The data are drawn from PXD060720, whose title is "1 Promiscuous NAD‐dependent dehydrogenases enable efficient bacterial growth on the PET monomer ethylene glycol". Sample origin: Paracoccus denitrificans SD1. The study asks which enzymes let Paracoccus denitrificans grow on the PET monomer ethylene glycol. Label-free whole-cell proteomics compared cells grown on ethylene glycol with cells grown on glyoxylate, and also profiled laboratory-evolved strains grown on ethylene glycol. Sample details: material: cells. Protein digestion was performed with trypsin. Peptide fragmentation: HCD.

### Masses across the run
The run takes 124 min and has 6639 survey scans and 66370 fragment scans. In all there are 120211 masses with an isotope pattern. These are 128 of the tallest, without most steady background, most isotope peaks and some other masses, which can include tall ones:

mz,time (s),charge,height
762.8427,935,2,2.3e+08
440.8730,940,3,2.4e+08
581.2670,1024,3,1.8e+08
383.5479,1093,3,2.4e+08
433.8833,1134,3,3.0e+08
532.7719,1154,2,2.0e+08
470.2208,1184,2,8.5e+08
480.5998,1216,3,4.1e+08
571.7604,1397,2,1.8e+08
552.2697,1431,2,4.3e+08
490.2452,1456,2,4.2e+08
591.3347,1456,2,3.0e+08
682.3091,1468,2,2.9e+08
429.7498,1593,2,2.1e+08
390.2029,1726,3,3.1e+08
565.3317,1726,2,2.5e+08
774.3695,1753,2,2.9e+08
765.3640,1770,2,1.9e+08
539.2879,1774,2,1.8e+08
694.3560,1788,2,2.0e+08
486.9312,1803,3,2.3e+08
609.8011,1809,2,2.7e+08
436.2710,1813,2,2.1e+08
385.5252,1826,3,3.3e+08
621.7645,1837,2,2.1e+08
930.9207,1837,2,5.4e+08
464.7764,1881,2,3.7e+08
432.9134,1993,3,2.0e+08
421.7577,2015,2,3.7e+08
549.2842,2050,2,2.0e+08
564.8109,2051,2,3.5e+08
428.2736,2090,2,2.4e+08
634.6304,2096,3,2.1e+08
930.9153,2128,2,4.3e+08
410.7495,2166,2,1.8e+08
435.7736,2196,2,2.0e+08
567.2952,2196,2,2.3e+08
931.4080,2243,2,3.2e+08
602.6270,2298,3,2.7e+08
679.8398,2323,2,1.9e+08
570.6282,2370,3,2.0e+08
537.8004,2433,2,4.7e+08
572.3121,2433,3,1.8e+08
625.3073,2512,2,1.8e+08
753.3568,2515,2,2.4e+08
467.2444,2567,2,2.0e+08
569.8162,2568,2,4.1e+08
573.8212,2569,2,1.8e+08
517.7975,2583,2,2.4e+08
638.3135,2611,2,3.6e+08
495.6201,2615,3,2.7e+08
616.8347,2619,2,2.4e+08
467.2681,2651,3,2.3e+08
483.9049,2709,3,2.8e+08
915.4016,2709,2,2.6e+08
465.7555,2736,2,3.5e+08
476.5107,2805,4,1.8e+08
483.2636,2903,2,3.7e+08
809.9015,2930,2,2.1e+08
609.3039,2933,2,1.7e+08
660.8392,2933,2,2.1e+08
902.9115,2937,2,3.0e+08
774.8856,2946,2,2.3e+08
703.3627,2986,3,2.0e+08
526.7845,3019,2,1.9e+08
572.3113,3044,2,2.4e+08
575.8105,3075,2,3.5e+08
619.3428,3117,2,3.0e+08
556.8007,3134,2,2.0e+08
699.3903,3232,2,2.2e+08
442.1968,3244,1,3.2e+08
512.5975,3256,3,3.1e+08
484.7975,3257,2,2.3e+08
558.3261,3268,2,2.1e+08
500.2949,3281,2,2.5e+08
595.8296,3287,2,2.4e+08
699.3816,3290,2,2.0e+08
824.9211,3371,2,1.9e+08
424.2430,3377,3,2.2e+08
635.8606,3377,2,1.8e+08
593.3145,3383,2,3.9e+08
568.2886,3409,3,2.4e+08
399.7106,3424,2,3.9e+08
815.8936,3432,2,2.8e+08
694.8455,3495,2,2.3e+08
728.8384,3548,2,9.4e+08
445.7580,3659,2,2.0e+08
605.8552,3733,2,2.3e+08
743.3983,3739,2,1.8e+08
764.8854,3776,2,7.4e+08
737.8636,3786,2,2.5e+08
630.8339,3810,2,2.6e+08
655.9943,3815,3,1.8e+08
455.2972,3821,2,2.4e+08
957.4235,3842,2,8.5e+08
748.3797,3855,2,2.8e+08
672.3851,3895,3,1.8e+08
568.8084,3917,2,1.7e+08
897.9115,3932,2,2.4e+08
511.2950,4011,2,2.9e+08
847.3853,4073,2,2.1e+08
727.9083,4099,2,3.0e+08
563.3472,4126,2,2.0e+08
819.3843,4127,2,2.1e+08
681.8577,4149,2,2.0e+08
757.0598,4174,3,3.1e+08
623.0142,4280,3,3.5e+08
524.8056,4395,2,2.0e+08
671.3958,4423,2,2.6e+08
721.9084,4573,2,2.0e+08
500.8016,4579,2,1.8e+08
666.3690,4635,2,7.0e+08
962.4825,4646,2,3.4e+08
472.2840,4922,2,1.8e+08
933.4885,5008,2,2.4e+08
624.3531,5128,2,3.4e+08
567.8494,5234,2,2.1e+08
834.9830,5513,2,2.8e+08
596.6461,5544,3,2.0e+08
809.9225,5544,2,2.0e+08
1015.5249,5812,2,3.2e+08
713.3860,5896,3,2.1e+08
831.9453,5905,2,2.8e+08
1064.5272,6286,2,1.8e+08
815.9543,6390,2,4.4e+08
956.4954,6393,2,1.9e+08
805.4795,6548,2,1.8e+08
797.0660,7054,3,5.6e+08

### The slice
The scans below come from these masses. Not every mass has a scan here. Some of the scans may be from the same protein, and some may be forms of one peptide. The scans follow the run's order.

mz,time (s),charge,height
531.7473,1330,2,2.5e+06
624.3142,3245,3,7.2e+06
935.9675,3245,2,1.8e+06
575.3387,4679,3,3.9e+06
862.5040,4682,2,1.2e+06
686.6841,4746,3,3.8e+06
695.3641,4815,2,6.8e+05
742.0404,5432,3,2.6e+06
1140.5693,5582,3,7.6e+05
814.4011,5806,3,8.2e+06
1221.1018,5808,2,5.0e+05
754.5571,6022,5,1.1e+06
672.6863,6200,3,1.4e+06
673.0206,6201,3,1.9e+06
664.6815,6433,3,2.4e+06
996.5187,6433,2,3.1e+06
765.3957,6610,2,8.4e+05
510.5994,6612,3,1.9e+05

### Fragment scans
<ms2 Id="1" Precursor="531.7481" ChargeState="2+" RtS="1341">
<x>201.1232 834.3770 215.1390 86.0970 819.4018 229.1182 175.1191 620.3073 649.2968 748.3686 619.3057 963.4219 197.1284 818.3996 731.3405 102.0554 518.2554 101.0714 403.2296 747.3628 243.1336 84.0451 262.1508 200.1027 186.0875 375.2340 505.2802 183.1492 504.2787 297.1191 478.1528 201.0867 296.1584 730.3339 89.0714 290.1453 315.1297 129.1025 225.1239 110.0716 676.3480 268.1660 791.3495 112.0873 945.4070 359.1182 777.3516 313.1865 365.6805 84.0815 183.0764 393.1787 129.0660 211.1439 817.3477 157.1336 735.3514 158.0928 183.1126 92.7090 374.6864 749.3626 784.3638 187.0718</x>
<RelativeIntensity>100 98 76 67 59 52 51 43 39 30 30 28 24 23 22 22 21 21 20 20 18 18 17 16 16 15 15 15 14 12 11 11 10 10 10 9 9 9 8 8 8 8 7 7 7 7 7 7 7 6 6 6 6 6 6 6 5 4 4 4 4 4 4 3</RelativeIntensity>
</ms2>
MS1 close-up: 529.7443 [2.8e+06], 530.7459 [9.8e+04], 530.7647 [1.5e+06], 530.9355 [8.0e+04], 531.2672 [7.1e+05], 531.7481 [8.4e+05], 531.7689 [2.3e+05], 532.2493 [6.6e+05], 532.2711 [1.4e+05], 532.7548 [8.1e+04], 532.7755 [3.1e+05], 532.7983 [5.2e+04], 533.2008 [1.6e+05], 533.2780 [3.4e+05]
Assigned peaks: 175.1191 is y1 +R, 290.1453 is y2 +D, 403.2296 is y3 +L, 518.2554 is y4 +D, 649.2968 is y5 +M, 777.3516 is y6 +Q, 834.3770 is y7 +G, 963.4219 is y8 +E, 229.1182 is b2 +VE, 158.0928 is y1-17, 817.3477 is y7-17, 945.4070 is y8-18, 201.1232 is a2, 186.0875 is internal GQ, 187.0718 is internal EG, 297.1191 is internal EGQ-18, 315.1297 is internal EGQ, 84.0451 is imm(E-18), 86.0970 is imm(L/I), 101.0714 is imm(Q), 102.0554 is imm(E), 112.0873 is imm(R-17)
Possible identities:
1. VEGQMDLDR, probability 99%
Protein: DNA polymerase I (polA, A1B356)

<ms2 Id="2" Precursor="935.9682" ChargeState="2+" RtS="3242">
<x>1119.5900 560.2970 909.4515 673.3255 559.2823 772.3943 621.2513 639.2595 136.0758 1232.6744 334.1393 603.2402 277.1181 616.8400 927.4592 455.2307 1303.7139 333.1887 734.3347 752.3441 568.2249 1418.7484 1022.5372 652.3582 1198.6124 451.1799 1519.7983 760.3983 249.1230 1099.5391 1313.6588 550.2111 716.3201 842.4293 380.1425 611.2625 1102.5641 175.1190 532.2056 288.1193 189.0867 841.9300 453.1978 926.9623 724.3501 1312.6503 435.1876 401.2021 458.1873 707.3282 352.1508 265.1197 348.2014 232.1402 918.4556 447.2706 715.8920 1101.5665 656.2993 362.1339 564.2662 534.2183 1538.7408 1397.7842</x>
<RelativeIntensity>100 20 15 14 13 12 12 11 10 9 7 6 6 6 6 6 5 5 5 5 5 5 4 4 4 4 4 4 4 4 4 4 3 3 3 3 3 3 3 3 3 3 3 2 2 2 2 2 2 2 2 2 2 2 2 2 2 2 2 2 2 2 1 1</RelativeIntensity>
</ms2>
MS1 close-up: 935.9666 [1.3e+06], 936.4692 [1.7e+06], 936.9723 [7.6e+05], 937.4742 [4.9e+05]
Assigned peaks: 175.1190 is y1 +R, 232.1402 is y2 +G, 333.1887 is y3 +T, 559.2823 is y5 +PE, 673.3255 is y6 +N, 772.3943 is y7 +V, 909.4515 is y8 +H, 455.2307 is y8^2, 1022.5372 is y9 +L, 1119.5900 is y10 +P, 560.2970 is y10^2, 1232.6744 is y11 +L, 616.8400 is y11^2, 1303.7139 is y12 +A, 652.3582 is y12^2, 1418.7484 is y13 +D, 1519.7983 is y14 +T, 760.3983 is y14^2, 841.9300 is y15^2 +Y, 189.0867 is b2 +ST, 352.1508 is b3 +Y, 453.1978 is b4 +T, 568.2249 is b5 +D, 639.2595 is b6 +A, 752.3441 is b7 +L, 1099.5391 is b10 +PLH, 1198.6124 is b11 +V, 1312.6503 is b12 +N, 1538.7408 is b14 +PE, 656.2993 is y6-17, 1102.5641 is y10-17, 334.1393 is b3-18, 435.1876 is b4-18, 550.2111 is b5-18, 621.2513 is b6-18, 734.3347 is b7-18, 611.2625 is a6, 724.3501 is a7, 926.9623 is p-18^2, 927.4592 is p-17^2, 265.1197 is internal TY, 288.1193 is internal TDA, 348.2014 is internal PLH, 362.1339 is internal YTD-18, 380.1425 is internal YTD, 401.2021 is internal TDAL, 447.2706 is internal PLHV, 451.1799 is internal YTDA, 136.0758 is imm(Y), 842.4293 is y15^2 isotope, 1313.6588 is b12 isotope
Possible identities:
1. STYTDALPLHVNPETGR, probability 99%
Protein: DNA polymerase I (polA, A1B356)

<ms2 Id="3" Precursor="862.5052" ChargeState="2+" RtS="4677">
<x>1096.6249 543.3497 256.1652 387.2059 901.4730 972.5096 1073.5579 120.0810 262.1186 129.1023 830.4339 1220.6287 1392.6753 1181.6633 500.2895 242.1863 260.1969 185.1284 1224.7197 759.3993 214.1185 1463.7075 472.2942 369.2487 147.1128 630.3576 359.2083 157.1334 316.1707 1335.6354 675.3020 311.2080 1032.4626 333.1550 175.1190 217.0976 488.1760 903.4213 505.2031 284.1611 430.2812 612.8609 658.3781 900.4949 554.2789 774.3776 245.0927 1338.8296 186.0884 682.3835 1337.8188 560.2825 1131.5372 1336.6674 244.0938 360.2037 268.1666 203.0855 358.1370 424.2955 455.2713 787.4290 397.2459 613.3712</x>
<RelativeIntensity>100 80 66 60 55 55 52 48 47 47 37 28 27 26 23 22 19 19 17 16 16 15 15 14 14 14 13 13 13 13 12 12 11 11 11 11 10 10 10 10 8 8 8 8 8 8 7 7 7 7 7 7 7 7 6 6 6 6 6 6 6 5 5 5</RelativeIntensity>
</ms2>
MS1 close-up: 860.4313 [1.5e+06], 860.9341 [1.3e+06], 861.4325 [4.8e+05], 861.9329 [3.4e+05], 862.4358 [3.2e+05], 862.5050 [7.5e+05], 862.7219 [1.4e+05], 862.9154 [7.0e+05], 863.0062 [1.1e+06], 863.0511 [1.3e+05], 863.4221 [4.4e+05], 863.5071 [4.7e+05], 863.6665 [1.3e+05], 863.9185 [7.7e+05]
Assigned peaks: 147.1128 is y1 +K, 260.1969 is y2 +L, 543.3497 is y5 +PSV, 658.3781 is y6 +D, 900.4949 is y8 +LE, 1096.6249 is y10 +PV, 1224.7197 is y11 +K, 612.8609 is y11^2, 185.1284 is b2 +AL, 256.1652 is b3 +A, 387.2059 is b4 +M, 500.2895 is b5 +L, 1181.6633 is b11, 129.1023 is y1-18, 242.1863 is y2-18, 157.1334 is a2, 359.2083 is a4, 472.2942 is a5, 284.1611 is internal PSV, 316.1707 is internal LAM, 397.2459 is internal PSVL, 554.2789 is internal PVLED
Possible identities:
1. ALAMLKPVLEDPSVLK, probability 99%
Protein: DNA polymerase I (polA, A1B356)
Likely co-fragmented peptide: FNAGDFTAAAEAEALAR [z=2] - 175.1190 is y1, 262.1186 is b2, 333.1550 is b3, 505.2031 is b5, 630.3576 is y6, 759.3993 is y7, 830.4339 is y8, 901.4730 is y9, 972.5096 is y10, 1073.5579 is y11, 1220.6287 is y12, 1392.6753 is y14, 1463.7075 is y15

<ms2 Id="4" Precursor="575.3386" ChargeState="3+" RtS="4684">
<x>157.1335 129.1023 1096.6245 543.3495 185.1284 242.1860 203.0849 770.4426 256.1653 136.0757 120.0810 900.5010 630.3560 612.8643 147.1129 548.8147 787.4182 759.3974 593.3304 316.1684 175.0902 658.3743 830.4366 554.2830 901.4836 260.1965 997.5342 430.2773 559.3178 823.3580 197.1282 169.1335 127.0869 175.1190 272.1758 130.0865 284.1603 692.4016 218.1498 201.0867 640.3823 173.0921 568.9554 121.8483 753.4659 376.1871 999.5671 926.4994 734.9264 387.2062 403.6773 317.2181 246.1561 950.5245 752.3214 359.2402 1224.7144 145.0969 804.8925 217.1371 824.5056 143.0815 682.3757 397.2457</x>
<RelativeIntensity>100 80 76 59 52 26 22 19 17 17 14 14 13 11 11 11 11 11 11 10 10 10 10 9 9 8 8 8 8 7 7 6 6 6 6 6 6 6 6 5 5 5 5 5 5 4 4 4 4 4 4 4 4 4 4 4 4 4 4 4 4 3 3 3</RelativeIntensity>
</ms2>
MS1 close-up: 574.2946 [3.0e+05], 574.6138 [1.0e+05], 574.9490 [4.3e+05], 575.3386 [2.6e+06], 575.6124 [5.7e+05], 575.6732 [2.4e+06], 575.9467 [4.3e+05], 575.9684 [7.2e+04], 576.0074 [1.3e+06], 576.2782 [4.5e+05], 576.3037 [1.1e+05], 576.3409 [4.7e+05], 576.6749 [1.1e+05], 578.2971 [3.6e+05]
Same neutral mass as scan 3, at another charge and at about the same time. Shared peaks include scan 3's y1, y2, y5, y6, y8, y10, y11 and y11^2.
Assigned peaks: 147.1129 is y1 +K, 260.1965 is y2 +L, 543.3495 is y5 +PSV, 272.1758 is y5^2, 658.3743 is y6 +D, 787.4182 is y7 +E, 900.5010 is y8 +L, 999.5671 is y9 +V, 1096.6245 is y10 +P, 548.8147 is y10^2, 1224.7144 is y11 +K, 612.8643 is y11^2, 734.9264 is y13^2 +ML, 770.4426 is y14^2 +A, 185.1284 is b2 +AL, 256.1653 is b3 +A, 387.2062 is b4 +M, 824.5056 is b8, 129.1023 is y1-18, 130.0865 is y1-17, 242.1860 is y2-18, 157.1335 is a2, 169.1335 is internal PV-28, 175.0902 is internal AM-28, 197.1282 is internal PV, 203.0849 is internal AM, 284.1603 is internal PSV, 316.1684 is internal LAM, 397.2457 is internal PSVL, 554.2830 is internal PVLED
Possible identities:
1. ALAMLKPVLEDPSVLK, probability 99%
Protein: DNA polymerase I (polA, A1B356)

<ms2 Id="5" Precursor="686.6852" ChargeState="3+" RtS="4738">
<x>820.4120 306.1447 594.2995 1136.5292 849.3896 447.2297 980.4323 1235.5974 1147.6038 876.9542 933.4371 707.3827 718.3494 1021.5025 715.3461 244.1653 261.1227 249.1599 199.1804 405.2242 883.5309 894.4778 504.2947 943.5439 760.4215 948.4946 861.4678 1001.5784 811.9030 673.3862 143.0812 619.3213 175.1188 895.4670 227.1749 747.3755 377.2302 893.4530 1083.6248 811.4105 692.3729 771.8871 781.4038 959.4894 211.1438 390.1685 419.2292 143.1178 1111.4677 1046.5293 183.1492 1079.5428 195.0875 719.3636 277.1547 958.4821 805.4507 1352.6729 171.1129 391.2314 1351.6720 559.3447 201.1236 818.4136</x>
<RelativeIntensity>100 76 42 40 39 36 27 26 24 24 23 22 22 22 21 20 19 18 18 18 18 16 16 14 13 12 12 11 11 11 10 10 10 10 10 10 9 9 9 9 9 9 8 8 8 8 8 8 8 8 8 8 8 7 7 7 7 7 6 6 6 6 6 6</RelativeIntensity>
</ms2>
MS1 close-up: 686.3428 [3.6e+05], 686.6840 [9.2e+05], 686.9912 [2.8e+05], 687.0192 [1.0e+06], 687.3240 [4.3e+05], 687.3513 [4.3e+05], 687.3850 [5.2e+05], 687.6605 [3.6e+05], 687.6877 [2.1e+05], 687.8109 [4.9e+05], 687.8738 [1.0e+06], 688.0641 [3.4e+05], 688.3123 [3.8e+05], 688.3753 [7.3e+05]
Assigned peaks: 175.1188 is y1 +R, 447.2297 is y5, 594.2995 is y6 +F, 707.3827 is y7 +L, 893.4530 is y9 +AD, 1021.5025 is y11 +GA, 1136.5292 is y12 +D, 1235.5974 is y13 +V, 715.3461 is y15^2 +GH, 771.8871 is y16^2 +L, 820.4120 is y17^2 +P, 876.9542 is y18^2 +L, 958.4821 is y19^2 +Y, 143.0812 is b2 +AA, 306.1447 is b3 +Y, 419.2292 is b4 +L, 1351.6720 is b14, 811.4105 is y17-18^2, 811.9030 is y17-17^2, 391.2314 is a4, 143.1178 is internal LG-28, 171.1129 is internal LG, 183.1492 is internal LP-28, 195.0875 is internal GH, 211.1438 is internal LP, 249.1599 is internal YL-28, 277.1547 is internal YL, 405.2242 is internal PLGH, 504.2947 is internal PLGHV, 619.3213 is internal PLGHVD, 1352.6729 is b14 isotope
Possible identities:
1. AAYLPLGHVDGAADLFGSGAR, probability 99%
Protein: DNA polymerase I (polA, A1B356)

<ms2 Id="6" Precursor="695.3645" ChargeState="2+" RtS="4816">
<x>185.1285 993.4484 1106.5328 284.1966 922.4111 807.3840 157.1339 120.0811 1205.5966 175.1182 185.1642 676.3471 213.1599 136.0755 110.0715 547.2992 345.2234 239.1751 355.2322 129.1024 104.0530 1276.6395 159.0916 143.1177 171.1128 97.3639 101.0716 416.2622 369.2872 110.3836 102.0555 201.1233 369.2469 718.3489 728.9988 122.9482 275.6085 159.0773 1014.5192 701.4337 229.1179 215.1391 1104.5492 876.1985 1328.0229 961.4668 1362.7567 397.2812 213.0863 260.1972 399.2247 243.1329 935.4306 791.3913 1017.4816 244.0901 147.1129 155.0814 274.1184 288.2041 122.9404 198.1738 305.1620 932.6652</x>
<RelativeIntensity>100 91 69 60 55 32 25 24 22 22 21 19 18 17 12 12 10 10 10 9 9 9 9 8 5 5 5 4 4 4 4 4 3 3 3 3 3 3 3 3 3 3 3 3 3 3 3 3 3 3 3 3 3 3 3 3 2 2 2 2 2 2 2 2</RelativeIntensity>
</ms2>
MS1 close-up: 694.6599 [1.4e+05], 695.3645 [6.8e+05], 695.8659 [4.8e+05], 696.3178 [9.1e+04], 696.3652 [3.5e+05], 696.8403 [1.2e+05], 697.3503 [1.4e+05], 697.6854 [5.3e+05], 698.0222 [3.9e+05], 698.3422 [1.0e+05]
Assigned peaks: 175.1182 is y1 +R, 288.2041 is y2 +I, 345.2234 is y3 +G, 416.2622 is y4 +A, 547.2992 is y5 +M, 676.3471 is y6 +E, 807.3840 is y7 +M, 922.4111 is y8 +D, 993.4484 is y9 +A, 1106.5328 is y10 +L, 1205.5966 is y11 +V, 1276.6395 is y12 +A, 185.1285 is b2 +IA, 284.1966 is b3 +V, 397.2812 is b4 +L, 157.1339 is a2, 369.2872 is a4, 143.1177 is internal AV-28, 171.1128 is internal AV, 185.1642 is internal VL-28, 213.1599 is internal VL, 355.2322 is internal AVLA, 399.2247 is internal VLAD, 102.0555 is imm(E), 104.0530 is imm(M)
Possible identities:
1. IAVLADMEMAGIR, probability 99%
Protein: DNA polymerase I (polA, A1B356)

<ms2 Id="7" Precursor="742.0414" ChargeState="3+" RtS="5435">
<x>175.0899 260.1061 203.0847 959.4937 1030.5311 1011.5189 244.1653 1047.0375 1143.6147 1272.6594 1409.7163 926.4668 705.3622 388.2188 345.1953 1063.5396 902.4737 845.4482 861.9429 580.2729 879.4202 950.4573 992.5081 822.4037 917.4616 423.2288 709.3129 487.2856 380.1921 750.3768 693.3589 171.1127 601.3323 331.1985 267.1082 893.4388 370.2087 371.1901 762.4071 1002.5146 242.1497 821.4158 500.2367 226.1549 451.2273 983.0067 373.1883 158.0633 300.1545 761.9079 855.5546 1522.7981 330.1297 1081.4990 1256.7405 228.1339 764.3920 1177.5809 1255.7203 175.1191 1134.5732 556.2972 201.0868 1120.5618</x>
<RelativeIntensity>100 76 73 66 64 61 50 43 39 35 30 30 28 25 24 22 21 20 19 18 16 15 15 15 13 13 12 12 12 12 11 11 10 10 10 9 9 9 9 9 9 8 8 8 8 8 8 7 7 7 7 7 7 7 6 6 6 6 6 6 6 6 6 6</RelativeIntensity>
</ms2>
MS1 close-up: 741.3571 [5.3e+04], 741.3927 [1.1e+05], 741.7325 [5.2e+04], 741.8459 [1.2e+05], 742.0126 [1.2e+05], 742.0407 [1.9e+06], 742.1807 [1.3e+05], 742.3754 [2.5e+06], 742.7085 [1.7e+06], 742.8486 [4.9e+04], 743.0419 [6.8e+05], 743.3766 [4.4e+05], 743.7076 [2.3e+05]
Assigned peaks: 244.1653 is y2 +PK, 331.1985 is y3 +S, 388.2188 is y4 +G, 487.2856 is y5 +V, 601.3323 is y6 +N, 845.4482 is y8 +PF, 423.2288 is y8^2, 902.4737 is y9 +G, 959.4937 is y10 +G, 1030.5311 is y11 +A, 1143.6147 is y12 +L, 1272.6594 is y13 +E, 1409.7163 is y14 +H, 705.3622 is y14^2, 1522.7981 is y15 +I, 761.9079 is y15^2, 861.9429 is y17^2 +AE, 926.4668 is y18^2 +E, 983.0067 is y19^2 +L, 1011.5189 is y20^2 +G, 1047.0375 is y21^2 +A, 203.0847 is b2 +MA, 260.1061 is b3 +G, 373.1883 is b4 +L, 1081.4990 is b10, 226.1549 is y2-18, 370.2087 is y4-18, 371.1901 is y4-17, 917.4616 is y18-18^2, 1002.5146 is y20-18^2, 175.0899 is a2, 345.1953 is a4, 171.1127 is internal GL, 201.0868 is internal EA, 242.1497 is internal AGL, 267.1082 is internal HE, 300.1545 is internal GLE, 330.1297 is internal EAE, 380.1921 is internal EIH, 451.2273 is internal AEIH, 762.4071 is y15^2 isotope
Possible identities:
1. MAGLEAEIHELAGGPFNVGSPK, probability 99%
Protein: DNA polymerase I (polA, A1B356)

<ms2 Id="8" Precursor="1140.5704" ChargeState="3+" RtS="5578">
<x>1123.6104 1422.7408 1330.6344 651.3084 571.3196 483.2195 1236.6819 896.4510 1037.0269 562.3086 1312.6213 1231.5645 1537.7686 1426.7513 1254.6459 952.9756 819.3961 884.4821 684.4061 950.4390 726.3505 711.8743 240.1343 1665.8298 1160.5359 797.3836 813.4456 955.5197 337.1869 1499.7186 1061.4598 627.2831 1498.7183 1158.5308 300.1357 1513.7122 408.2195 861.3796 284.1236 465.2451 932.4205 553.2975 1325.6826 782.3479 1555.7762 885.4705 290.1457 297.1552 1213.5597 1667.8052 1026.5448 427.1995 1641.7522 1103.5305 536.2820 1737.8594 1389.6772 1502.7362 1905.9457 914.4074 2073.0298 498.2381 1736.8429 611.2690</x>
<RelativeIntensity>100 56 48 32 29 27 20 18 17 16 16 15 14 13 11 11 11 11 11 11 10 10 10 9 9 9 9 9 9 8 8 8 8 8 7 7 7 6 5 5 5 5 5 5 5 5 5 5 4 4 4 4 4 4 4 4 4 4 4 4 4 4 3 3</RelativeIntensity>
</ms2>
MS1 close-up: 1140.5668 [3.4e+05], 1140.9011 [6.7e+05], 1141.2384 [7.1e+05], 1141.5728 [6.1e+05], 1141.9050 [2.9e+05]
Assigned peaks: 290.1457 is y2 +DR, 571.3196 is y5 +PAI, 684.4061 is y6 +L, 813.4456 is y7 +E, 884.4821 is y8 +A, 955.5197 is y9 +A, 1123.6104 is y11 +PA, 562.3086 is y11^2, 1254.6459 is y12 +M, 1325.6826 is y13 +A, 1422.7408 is y14 +P, 711.8743 is y14^2, 1537.7686 is y15 +D, 1665.8298 is y17 +GA, 952.9756 is y20^2 +PAA, 861.3796 is b8, 932.4205 is b9 +A, 1061.4598 is b10 +E, 1160.5359 is b11 +V, 1231.5645 is b12 +A, 1330.6344 is b13 +V, 553.2975 is y11-18^2, 914.4074 is b9-18, 1213.5597 is b12-18, 1312.6213 is b13-18, 240.1343 is internal APA, 284.1236 is internal ADP, 297.1552 is internal PAAG, 300.1357 is internal PAM, 427.1995 is internal PPTM, 483.2195 is internal PAAGAD, 498.2381 is internal PPTMA, 627.2831 is internal PPTMAE
Possible identities:
1. FGTEPPTMAEVAVP[+15.9949]APAAGADPAMPAAAELPAIDR selected as M+1, probability 55%
2. FGTEPPTMAEVAVPAP[+15.9949]AAGADPAMPAAAELPAIDR selected as M+1, probability 30%
The peaks do not settle the modification site.
Protein: DNA polymerase I (polA, A1B356)

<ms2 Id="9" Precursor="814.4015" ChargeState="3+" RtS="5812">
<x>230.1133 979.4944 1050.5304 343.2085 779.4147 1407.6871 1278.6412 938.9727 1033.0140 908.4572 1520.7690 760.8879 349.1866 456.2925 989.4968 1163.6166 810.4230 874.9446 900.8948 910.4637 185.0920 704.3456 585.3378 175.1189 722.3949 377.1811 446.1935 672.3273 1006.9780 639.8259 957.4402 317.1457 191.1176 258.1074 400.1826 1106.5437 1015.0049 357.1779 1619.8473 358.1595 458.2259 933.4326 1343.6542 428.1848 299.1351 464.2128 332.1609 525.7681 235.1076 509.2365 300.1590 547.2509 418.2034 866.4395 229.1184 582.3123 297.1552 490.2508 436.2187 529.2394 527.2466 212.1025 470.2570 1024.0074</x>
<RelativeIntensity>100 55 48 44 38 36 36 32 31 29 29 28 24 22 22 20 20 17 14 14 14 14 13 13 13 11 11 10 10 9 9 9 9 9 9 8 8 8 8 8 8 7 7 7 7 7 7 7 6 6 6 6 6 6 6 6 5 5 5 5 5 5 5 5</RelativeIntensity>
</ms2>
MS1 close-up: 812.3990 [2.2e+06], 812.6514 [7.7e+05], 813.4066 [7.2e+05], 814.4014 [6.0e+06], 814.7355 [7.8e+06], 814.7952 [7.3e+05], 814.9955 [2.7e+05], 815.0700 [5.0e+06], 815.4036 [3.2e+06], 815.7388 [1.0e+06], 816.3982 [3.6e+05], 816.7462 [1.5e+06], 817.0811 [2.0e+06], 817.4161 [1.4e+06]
Assigned peaks: 175.1189 is y1 +R, 343.2085 is y3 +PA, 456.2925 is y4 +L, 585.3378 is y5 +E, 722.3949 is y6 +H, 779.4147 is y7 +G, 908.4572 is y8 +E, 979.4944 is y9 +A, 490.2508 is y9^2, 1050.5304 is y10 +A, 525.7681 is y10^2, 1163.6166 is y11 +L, 582.3123 is y11^2, 1278.6412 is y12 +D, 639.8259 is y12^2, 1407.6871 is y13 +E, 704.3456 is y13^2, 1520.7690 is y14 +L, 760.8879 is y14^2, 1619.8473 is y15 +V, 810.4230 is y15^2, 874.9446 is y16^2 +E, 910.4637 is y17^2 +A, 938.9727 is y18^2 +G, 989.4968 is y19^2 +T, 1033.0140 is y20^2 +S, 1106.5437 is y21^2 +F, 230.1133 is b3 +TGA, 377.1811 is b4 +F, 464.2128 is b5 +S, 1024.0074 is y20-18^2, 212.1025 is b3-18, 547.2509 is b6-18, 349.1866 is a4, 436.2187 is a5, 229.1184 is internal EV, 235.1076 is internal FS, 258.1074 is internal GAE, 317.1457 is internal STGA, 357.1779 is internal GAEV, 358.1595 is internal LED
Possible identities:
1. TGAFSTGAEVLEDLAAEGHELPAR, probability 99%
Protein: DNA polymerase I (polA, A1B356)

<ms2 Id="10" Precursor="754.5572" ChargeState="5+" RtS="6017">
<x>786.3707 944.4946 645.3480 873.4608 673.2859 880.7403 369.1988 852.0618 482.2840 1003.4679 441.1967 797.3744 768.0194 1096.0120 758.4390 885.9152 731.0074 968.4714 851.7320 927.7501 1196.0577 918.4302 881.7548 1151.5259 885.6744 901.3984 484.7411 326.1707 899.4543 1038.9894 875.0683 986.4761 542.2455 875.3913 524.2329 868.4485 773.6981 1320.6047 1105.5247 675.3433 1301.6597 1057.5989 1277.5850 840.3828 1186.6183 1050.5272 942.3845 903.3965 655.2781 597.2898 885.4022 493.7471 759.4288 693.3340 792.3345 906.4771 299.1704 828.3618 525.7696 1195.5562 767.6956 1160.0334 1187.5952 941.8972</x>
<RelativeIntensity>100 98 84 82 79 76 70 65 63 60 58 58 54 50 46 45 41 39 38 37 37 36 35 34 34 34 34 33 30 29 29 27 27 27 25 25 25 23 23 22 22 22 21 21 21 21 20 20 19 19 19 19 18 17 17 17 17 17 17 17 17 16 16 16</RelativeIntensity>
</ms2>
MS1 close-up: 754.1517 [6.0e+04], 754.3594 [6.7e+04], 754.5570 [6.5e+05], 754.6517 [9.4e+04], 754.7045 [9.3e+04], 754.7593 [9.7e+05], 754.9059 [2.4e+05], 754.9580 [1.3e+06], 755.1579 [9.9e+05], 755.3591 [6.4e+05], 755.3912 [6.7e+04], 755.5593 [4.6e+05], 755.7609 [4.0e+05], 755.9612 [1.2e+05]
Assigned peaks: 369.1988 is y3 +GHR, 482.2840 is y4 +L, 645.3480 is y5 +Y, 758.4390 is y6 +L, 873.4608 is y7 +D, 944.4946 is y8 +A, 1186.6183 is y10 +EL, 1301.6597 is y11 +D, 1003.4679 is y18^2, 1038.9894 is y19^2 +A, 1096.0120 is y20^2 +N, 731.0074 is y20^3, 1160.0334 is y21^2 +Q, 773.6981 is y21^3, 1195.5562 is y22^2 +A, 797.3744 is y22^3, 851.7320 is y23^3 +Y, 1320.6047 is y24^2 +S, 880.7403 is y24^3, 918.4302 is y25^3 +L, 903.3965 is b8, 1151.5259 is y21-17^2, 326.1707 is internal PLD, 441.1967 is internal PLDD, 542.2455 is internal PLDDT, 673.2859 is internal PLDDTM, 852.0618 is y23^3 isotope, 1196.0577 is y22^2 isotope
Possible identities:
1. MVPLDDTMLLSYAQNAGAHNHGMDELADLYLGHR, probability 99%
Protein: DNA polymerase I (polA, A1B356)

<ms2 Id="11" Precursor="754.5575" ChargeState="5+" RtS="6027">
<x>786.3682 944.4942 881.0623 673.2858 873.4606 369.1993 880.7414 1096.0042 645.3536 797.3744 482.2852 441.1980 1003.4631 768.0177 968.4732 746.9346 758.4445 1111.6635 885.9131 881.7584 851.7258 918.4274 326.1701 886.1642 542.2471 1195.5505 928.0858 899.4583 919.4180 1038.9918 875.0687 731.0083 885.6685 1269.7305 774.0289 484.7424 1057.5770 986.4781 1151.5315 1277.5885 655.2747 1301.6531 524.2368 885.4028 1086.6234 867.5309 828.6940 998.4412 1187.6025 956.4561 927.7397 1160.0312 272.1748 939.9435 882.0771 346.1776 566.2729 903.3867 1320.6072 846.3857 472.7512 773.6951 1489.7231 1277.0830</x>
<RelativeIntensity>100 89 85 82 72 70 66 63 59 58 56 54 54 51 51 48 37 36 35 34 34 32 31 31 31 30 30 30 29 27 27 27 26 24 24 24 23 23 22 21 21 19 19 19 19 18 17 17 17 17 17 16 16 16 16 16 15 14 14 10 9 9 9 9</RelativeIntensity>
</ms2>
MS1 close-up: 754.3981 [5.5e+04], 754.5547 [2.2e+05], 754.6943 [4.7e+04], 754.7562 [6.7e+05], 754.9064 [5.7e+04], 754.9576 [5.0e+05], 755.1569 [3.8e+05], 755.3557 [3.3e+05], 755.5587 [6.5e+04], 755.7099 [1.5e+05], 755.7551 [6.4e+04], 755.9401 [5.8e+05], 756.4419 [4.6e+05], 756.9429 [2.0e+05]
Same precursor as scan 10 and at about the same time. Shared peaks include scan 10's y21^2, y21^3, y22^2, y22^3, y23^3, y24^2, y24^3 and y25^3.
Assigned peaks: 369.1993 is y3 +GHR, 482.2852 is y4 +L, 645.3536 is y5 +Y, 758.4445 is y6 +L, 873.4606 is y7 +D, 944.4942 is y8 +A, 472.7512 is y8^2, 1057.5770 is y9 +L, 1301.6531 is y11 +DE, 1489.7231 is y13 +GM, 1003.4631 is y18^2, 1038.9918 is y19^2 +A, 1096.0042 is y20^2 +N, 731.0083 is y20^3, 1160.0312 is y21^2 +Q, 773.6951 is y21^3, 1195.5505 is y22^2 +A, 797.3744 is y22^3, 1277.0830 is y23^2 +Y, 851.7258 is y23^3, 1320.6072 is y24^2 +S, 880.7414 is y24^3, 918.4274 is y25^3 +L, 903.3867 is b8, 1151.5315 is y21-17^2, 326.1701 is internal PLD, 346.1776 is internal TML, 441.1980 is internal PLDD, 542.2471 is internal PLDDT, 673.2858 is internal PLDDTM, 774.0289 is y21^3 isotope, 1277.5885 is y23^2 isotope
Possible identities:
1. MVPLDDTMLLSYAQNAGAHNHGMDELADLYLGHR, probability 99%
Protein: DNA polymerase I (polA, A1B356)

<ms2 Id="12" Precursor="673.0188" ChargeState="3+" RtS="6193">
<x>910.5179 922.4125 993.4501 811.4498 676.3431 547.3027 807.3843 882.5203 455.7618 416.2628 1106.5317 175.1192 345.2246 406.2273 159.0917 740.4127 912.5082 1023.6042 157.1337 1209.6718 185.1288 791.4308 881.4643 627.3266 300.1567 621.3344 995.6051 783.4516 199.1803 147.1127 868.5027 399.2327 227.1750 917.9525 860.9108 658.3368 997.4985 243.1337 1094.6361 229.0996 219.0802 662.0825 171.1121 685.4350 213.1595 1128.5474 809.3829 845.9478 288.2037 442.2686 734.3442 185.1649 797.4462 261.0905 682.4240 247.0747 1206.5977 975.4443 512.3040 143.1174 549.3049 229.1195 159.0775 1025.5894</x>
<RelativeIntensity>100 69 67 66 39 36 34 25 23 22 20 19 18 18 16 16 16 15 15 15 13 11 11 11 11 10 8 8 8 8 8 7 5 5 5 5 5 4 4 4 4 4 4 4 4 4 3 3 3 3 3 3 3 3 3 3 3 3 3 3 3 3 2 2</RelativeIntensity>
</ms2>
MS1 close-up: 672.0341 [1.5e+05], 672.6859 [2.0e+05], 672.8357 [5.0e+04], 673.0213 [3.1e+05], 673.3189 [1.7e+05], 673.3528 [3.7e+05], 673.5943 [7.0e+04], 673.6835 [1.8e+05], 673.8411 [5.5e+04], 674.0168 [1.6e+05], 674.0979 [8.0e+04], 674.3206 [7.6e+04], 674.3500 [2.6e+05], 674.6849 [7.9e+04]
Assigned peaks: 175.1192 is y1 +R, 288.2037 is y2 +I, 345.2246 is y3 +G, 416.2628 is y4 +A, 547.3027 is y5 +M, 676.3431 is y6 +E, 807.3843 is y7 +M, 922.4125 is y8 +D, 993.4501 is y9 +A, 1106.5317 is y10 +L, 243.1337 is b2 +LE, 399.2327 is b3 +R, 627.3266 is b5 +PM, 740.4127 is b6 +I, 811.4498 is b7 +A, 406.2273 is b7^2, 910.5179 is b8 +V, 455.7618 is b8^2, 1023.6042 is b9 +L, 512.3040 is b9^2, 1094.6361 is b10 +A, 1209.6718 is b11 +D, 658.3368 is y6-18, 975.4443 is y9-18, 783.4516 is a7, 882.5203 is a8, 995.6051 is a9, 143.1174 is internal AV-28, 157.1337 is internal IA-28, 171.1121 is internal AV, 185.1288 is internal IA, 185.1649 is internal VL-28, 213.1595 is internal VL, 219.0802 is internal DM-28, 229.0996 is internal PM, 247.0747 is internal DM, 261.0905 is internal ME, 300.1567 is internal LAD
Possible identities:
1. LERPMIAVLADMEMAGIR selected as M+1, probability 99%
Protein: DNA polymerase I (polA, A1B356)

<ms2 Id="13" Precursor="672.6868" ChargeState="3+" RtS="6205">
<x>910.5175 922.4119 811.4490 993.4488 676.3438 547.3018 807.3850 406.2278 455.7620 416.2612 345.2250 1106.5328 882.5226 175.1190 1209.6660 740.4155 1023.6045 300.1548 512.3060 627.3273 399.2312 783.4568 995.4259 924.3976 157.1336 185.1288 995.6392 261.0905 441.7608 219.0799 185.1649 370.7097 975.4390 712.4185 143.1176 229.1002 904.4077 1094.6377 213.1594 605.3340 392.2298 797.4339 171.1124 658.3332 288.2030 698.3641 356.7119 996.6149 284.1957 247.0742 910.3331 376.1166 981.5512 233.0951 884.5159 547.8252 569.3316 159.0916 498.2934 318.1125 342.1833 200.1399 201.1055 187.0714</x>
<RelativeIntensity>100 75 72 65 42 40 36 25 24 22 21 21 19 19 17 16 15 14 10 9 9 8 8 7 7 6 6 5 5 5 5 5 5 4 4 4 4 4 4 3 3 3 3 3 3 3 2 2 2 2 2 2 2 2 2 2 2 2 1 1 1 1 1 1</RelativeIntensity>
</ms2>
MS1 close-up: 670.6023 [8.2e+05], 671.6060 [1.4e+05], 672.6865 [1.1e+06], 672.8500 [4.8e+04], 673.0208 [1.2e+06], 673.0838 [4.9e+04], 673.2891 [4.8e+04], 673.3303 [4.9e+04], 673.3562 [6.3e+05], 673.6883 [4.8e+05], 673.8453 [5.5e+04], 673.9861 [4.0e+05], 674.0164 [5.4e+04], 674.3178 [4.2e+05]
Compared with scan 6, the neutral mass is about 626.32 Da heavier. Shared peaks include that scan's y3, y4, y5, y6, y7, y8, y9 and y10. Shifted by that mass: that scan's b2 to 811.4490 (b7 here), b3 to 910.5175 (b8 here), b4 to 1023.6045 (b9 here).
Assigned peaks: 175.1190 is y1 +R, 288.2030 is y2 +I, 345.2250 is y3 +G, 416.2612 is y4 +A, 547.3018 is y5 +M, 676.3438 is y6 +E, 807.3850 is y7 +M, 922.4119 is y8 +D, 993.4488 is y9 +A, 1106.5328 is y10 +L, 399.2312 is b3 +LER, 627.3273 is b5 +PM, 740.4155 is b6 +I, 370.7097 is b6^2, 811.4490 is b7 +A, 406.2278 is b7^2, 910.5175 is b8 +V, 455.7620 is b8^2, 1023.6045 is b9 +L, 512.3060 is b9^2, 1094.6377 is b10 +A, 547.8252 is b10^2, 1209.6660 is b11 +D, 605.3340 is b11^2, 658.3332 is y6-18, 904.4077 is y8-18, 975.4390 is y9-18, 712.4185 is a6, 783.4568 is a7, 882.5226 is a8, 143.1176 is internal AV-28, 157.1336 is internal IA-28, 171.1124 is internal AV, 185.1288 is internal IA, 185.1649 is internal VL-28, 187.0714 is internal AD, 201.1055 is internal PM-28, 213.1594 is internal VL, 219.0799 is internal DM-28, 229.1002 is internal PM, 233.0951 is internal ME-28, 247.0742 is internal DM, 261.0905 is internal ME, 284.1957 is internal IAV, 300.1548 is internal LAD, 318.1125 is internal ADM, 342.1833 is internal PMI, 376.1166 is internal DME
Possible identities:
1. LERPMIAVLADMEMAGIR, probability 99%
Protein: DNA polymerase I (polA, A1B356)

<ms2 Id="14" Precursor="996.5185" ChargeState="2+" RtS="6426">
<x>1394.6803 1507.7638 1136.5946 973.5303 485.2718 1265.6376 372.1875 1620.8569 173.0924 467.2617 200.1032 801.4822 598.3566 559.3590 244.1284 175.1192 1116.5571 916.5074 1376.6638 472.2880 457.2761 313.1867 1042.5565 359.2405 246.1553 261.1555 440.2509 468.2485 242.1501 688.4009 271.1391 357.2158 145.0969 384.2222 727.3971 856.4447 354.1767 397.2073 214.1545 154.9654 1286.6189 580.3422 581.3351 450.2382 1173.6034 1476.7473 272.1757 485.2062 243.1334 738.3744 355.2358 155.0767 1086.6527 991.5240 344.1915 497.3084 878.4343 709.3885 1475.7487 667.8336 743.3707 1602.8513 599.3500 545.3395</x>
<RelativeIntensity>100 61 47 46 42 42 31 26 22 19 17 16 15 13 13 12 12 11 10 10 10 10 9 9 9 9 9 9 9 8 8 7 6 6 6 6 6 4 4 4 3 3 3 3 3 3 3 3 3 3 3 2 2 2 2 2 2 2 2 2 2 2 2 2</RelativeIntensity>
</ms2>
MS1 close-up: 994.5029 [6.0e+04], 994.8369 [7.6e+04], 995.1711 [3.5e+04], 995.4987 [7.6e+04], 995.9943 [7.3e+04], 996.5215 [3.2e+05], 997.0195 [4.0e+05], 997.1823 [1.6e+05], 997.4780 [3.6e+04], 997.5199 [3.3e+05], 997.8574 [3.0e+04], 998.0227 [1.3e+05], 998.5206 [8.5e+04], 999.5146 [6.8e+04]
Assigned peaks: 175.1192 is y1 +R, 246.1553 is y2 +A, 359.2405 is y3 +L, 559.3590 is y5 +SL, 688.4009 is y6 +E, 801.4822 is y7 +L, 916.5074 is y8 +D, 973.5303 is y9 +G, 1136.5946 is y10 +Y, 1265.6376 is y11 +E, 1394.6803 is y12 +E, 1507.7638 is y13 +I, 1620.8569 is y14 +L, 173.0924 is b2 +TA, 244.1284 is b3 +A, 372.1875 is b4 +Q, 485.2718 is b5 +L, 598.3566 is b6 +I, 727.3971 is b7 +E, 856.4447 is b8 +E, 1376.6638 is y12-18, 1602.8513 is y14-18, 354.1767 is b4-18, 467.2617 is b5-18, 468.2485 is b5-17, 580.3422 is b6-18, 581.3351 is b6-17, 709.3885 is b7-18, 1286.6189 is b12-18, 145.0969 is a2, 344.1915 is a4, 457.2761 is a5, 200.1032 is internal AQ, 214.1545 is internal QL-28, 242.1501 is internal QL, 243.1334 is internal IE, 271.1391 is internal AAQ, 313.1867 is internal AQL, 355.2358 is internal QLI, 384.2222 is internal AAQL
Possible identities:
1. TAAQLIEEYGDLESLLAR, probability 99%
Protein: DNA polymerase I (polA, A1B356)

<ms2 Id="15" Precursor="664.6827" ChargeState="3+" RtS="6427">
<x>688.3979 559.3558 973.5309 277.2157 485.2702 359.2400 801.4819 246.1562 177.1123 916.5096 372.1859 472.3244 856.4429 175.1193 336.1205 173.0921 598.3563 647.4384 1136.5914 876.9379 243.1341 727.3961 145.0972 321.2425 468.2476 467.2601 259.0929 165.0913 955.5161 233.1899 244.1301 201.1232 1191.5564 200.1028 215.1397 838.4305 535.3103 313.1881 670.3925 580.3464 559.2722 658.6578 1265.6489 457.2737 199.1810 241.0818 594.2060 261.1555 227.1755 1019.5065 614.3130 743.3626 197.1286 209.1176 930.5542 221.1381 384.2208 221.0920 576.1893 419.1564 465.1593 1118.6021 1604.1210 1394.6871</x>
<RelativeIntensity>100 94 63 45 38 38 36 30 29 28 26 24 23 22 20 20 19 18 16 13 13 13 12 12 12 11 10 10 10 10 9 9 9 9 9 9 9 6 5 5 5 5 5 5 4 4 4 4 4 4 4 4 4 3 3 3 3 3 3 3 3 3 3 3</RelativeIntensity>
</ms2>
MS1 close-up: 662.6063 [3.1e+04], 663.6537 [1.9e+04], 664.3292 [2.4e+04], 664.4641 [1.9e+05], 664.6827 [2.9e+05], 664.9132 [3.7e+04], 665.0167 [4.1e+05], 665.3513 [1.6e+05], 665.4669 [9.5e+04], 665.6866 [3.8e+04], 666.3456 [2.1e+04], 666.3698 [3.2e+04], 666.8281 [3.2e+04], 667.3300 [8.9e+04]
The same neutral mass as scan 14, in a different charge state and at about the same time. Recurring here: that scan's y5, y6, y7, y8, y9, y10, y11 and y12.
Assigned peaks: 175.1193 is y1 +R, 246.1562 is y2 +A, 359.2400 is y3 +L, 472.3244 is y4 +L, 559.3558 is y5 +S, 688.3979 is y6 +E, 801.4819 is y7 +L, 916.5096 is y8 +D, 973.5309 is y9 +G, 1136.5914 is y10 +Y, 1265.6489 is y11 +E, 1394.6871 is y12 +E, 173.0921 is b2 +TA, 244.1301 is b3 +A, 372.1859 is b4 +Q, 485.2702 is b5 +L, 598.3563 is b6 +I, 727.3961 is b7 +E, 856.4429 is b8 +E, 1019.5065 is b9 +Y, 1191.5564 is b11 +GD, 670.3925 is y6-18, 955.5161 is y9-18, 467.2601 is b5-18, 468.2476 is b5-17, 580.3464 is b6-18, 838.4305 is b8-18, 145.0972 is a2, 457.2737 is a5, 199.1810 is internal LI-28, 200.1028 is internal AQ, 201.1232 is internal SL, 215.1397 is internal IE-28, 221.0920 is internal YG, 227.1755 is internal LI, 241.0818 is internal EE-18, 243.1341 is internal IE, 259.0929 is internal EE, 313.1881 is internal AQL, 336.1205 is internal YGD, 465.1593 is internal EYGD
Possible identities:
1. TAAQLIEEYGDLESLLAR, probability 99%
Protein: DNA polymerase I (polA, A1B356)

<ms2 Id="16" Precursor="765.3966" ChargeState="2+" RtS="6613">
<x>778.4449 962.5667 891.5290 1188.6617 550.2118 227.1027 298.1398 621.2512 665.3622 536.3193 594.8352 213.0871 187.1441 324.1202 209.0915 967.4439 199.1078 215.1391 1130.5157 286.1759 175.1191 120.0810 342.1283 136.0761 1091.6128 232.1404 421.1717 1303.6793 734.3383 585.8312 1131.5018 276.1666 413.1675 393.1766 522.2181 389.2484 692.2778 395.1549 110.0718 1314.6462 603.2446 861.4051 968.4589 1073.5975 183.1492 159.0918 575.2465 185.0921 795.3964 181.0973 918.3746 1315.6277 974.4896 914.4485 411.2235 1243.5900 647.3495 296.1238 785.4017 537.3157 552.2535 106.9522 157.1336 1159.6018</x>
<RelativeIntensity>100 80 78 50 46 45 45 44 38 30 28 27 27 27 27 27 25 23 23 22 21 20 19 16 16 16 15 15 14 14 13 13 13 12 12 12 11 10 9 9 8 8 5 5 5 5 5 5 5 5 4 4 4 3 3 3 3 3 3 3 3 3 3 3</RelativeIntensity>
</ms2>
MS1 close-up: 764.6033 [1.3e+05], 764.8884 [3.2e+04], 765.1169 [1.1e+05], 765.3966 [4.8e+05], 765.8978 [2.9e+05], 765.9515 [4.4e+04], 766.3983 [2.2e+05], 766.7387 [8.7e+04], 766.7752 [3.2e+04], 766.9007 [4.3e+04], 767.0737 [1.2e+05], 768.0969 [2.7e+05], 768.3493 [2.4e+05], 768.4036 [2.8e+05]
Assigned peaks: 175.1191 is y1 +R, 276.1666 is y2 +T, 389.2484 is y3 +L, 536.3193 is y4 +F, 665.3622 is y5 +E, 778.4449 is y6 +L, 891.5290 is y7 +L, 962.5667 is y8 +A, 1091.6128 is y9 +E, 1188.6617 is y10 +P, 594.8352 is y10^2, 1303.6793 is y11 +D, 227.1027 is b2 +EP, 342.1283 is b3 +D, 647.3495 is y5-18, 1073.5975 is y9-18, 585.8312 is y10-18^2, 209.0915 is b2-18, 324.1202 is b3-18, 421.1717 is b4-18, 550.2118 is b5-18, 621.2512 is b6-18, 734.3383 is b7-18, 199.1078 is a2, 185.0921 is internal PD-28, 187.1441 is internal LT-28, 213.0871 is internal PD, 215.1391 is internal LT, 298.1398 is internal PEA, 411.2235 is internal PEAL, 413.1675 is internal DPEA, 120.0810 is imm(F)
Possible identities:
1. EPDPEALLEFLTR, probability 99%
Protein: DNA polymerase I (polA, A1B356)

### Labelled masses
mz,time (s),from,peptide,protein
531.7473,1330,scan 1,VEGQMDLDR,polA
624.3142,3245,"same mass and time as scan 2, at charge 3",STYTDALPLHVNPETGR,polA
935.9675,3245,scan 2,STYTDALPLHVNPETGR,polA
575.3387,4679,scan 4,ALAMLKPVLEDPSVLK,polA
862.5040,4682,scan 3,ALAMLKPVLEDPSVLK,polA
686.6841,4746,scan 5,AAYLPLGHVDGAADLFGSGAR,polA
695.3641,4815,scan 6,IAVLADMEMAGIR,polA
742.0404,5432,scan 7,MAGLEAEIHELAGGPFNVGSPK,polA
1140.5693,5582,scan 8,FGTEPPTMAEVAVP[+15.9949]APAAGADPAMPAAAELPAIDR selected as M+1 (site uncertain),polA
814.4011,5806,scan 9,TGAFSTGAEVLEDLAAEGHELPAR,polA
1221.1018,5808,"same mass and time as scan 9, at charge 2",TGAFSTGAEVLEDLAAEGHELPAR,polA
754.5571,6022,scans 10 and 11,MVPLDDTMLLSYAQNAGAHNHGMDELADLYLGHR,polA
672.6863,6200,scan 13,LERPMIAVLADMEMAGIR,polA
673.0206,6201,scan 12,LERPMIAVLADMEMAGIR selected as M+1,polA
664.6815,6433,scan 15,TAAQLIEEYGDLESLLAR,polA
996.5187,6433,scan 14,TAAQLIEEYGDLESLLAR,polA
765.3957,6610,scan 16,EPDPEALLEFLTR,polA
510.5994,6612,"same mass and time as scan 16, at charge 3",EPDPEALLEFLTR,polA

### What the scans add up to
- Scans 1, 2, 3, 4, 5, 6, 7, 8, 9, 10, 11, 12, 13, 14, 15 and 16: 12 peptides of DNA polymerase I (polA, A1B356). These scans cover residues 207-224, 270-282, 296-330, 383-428, 447-480, 539-556, 573-594, 614-637 and 649-665 of its 940 residues.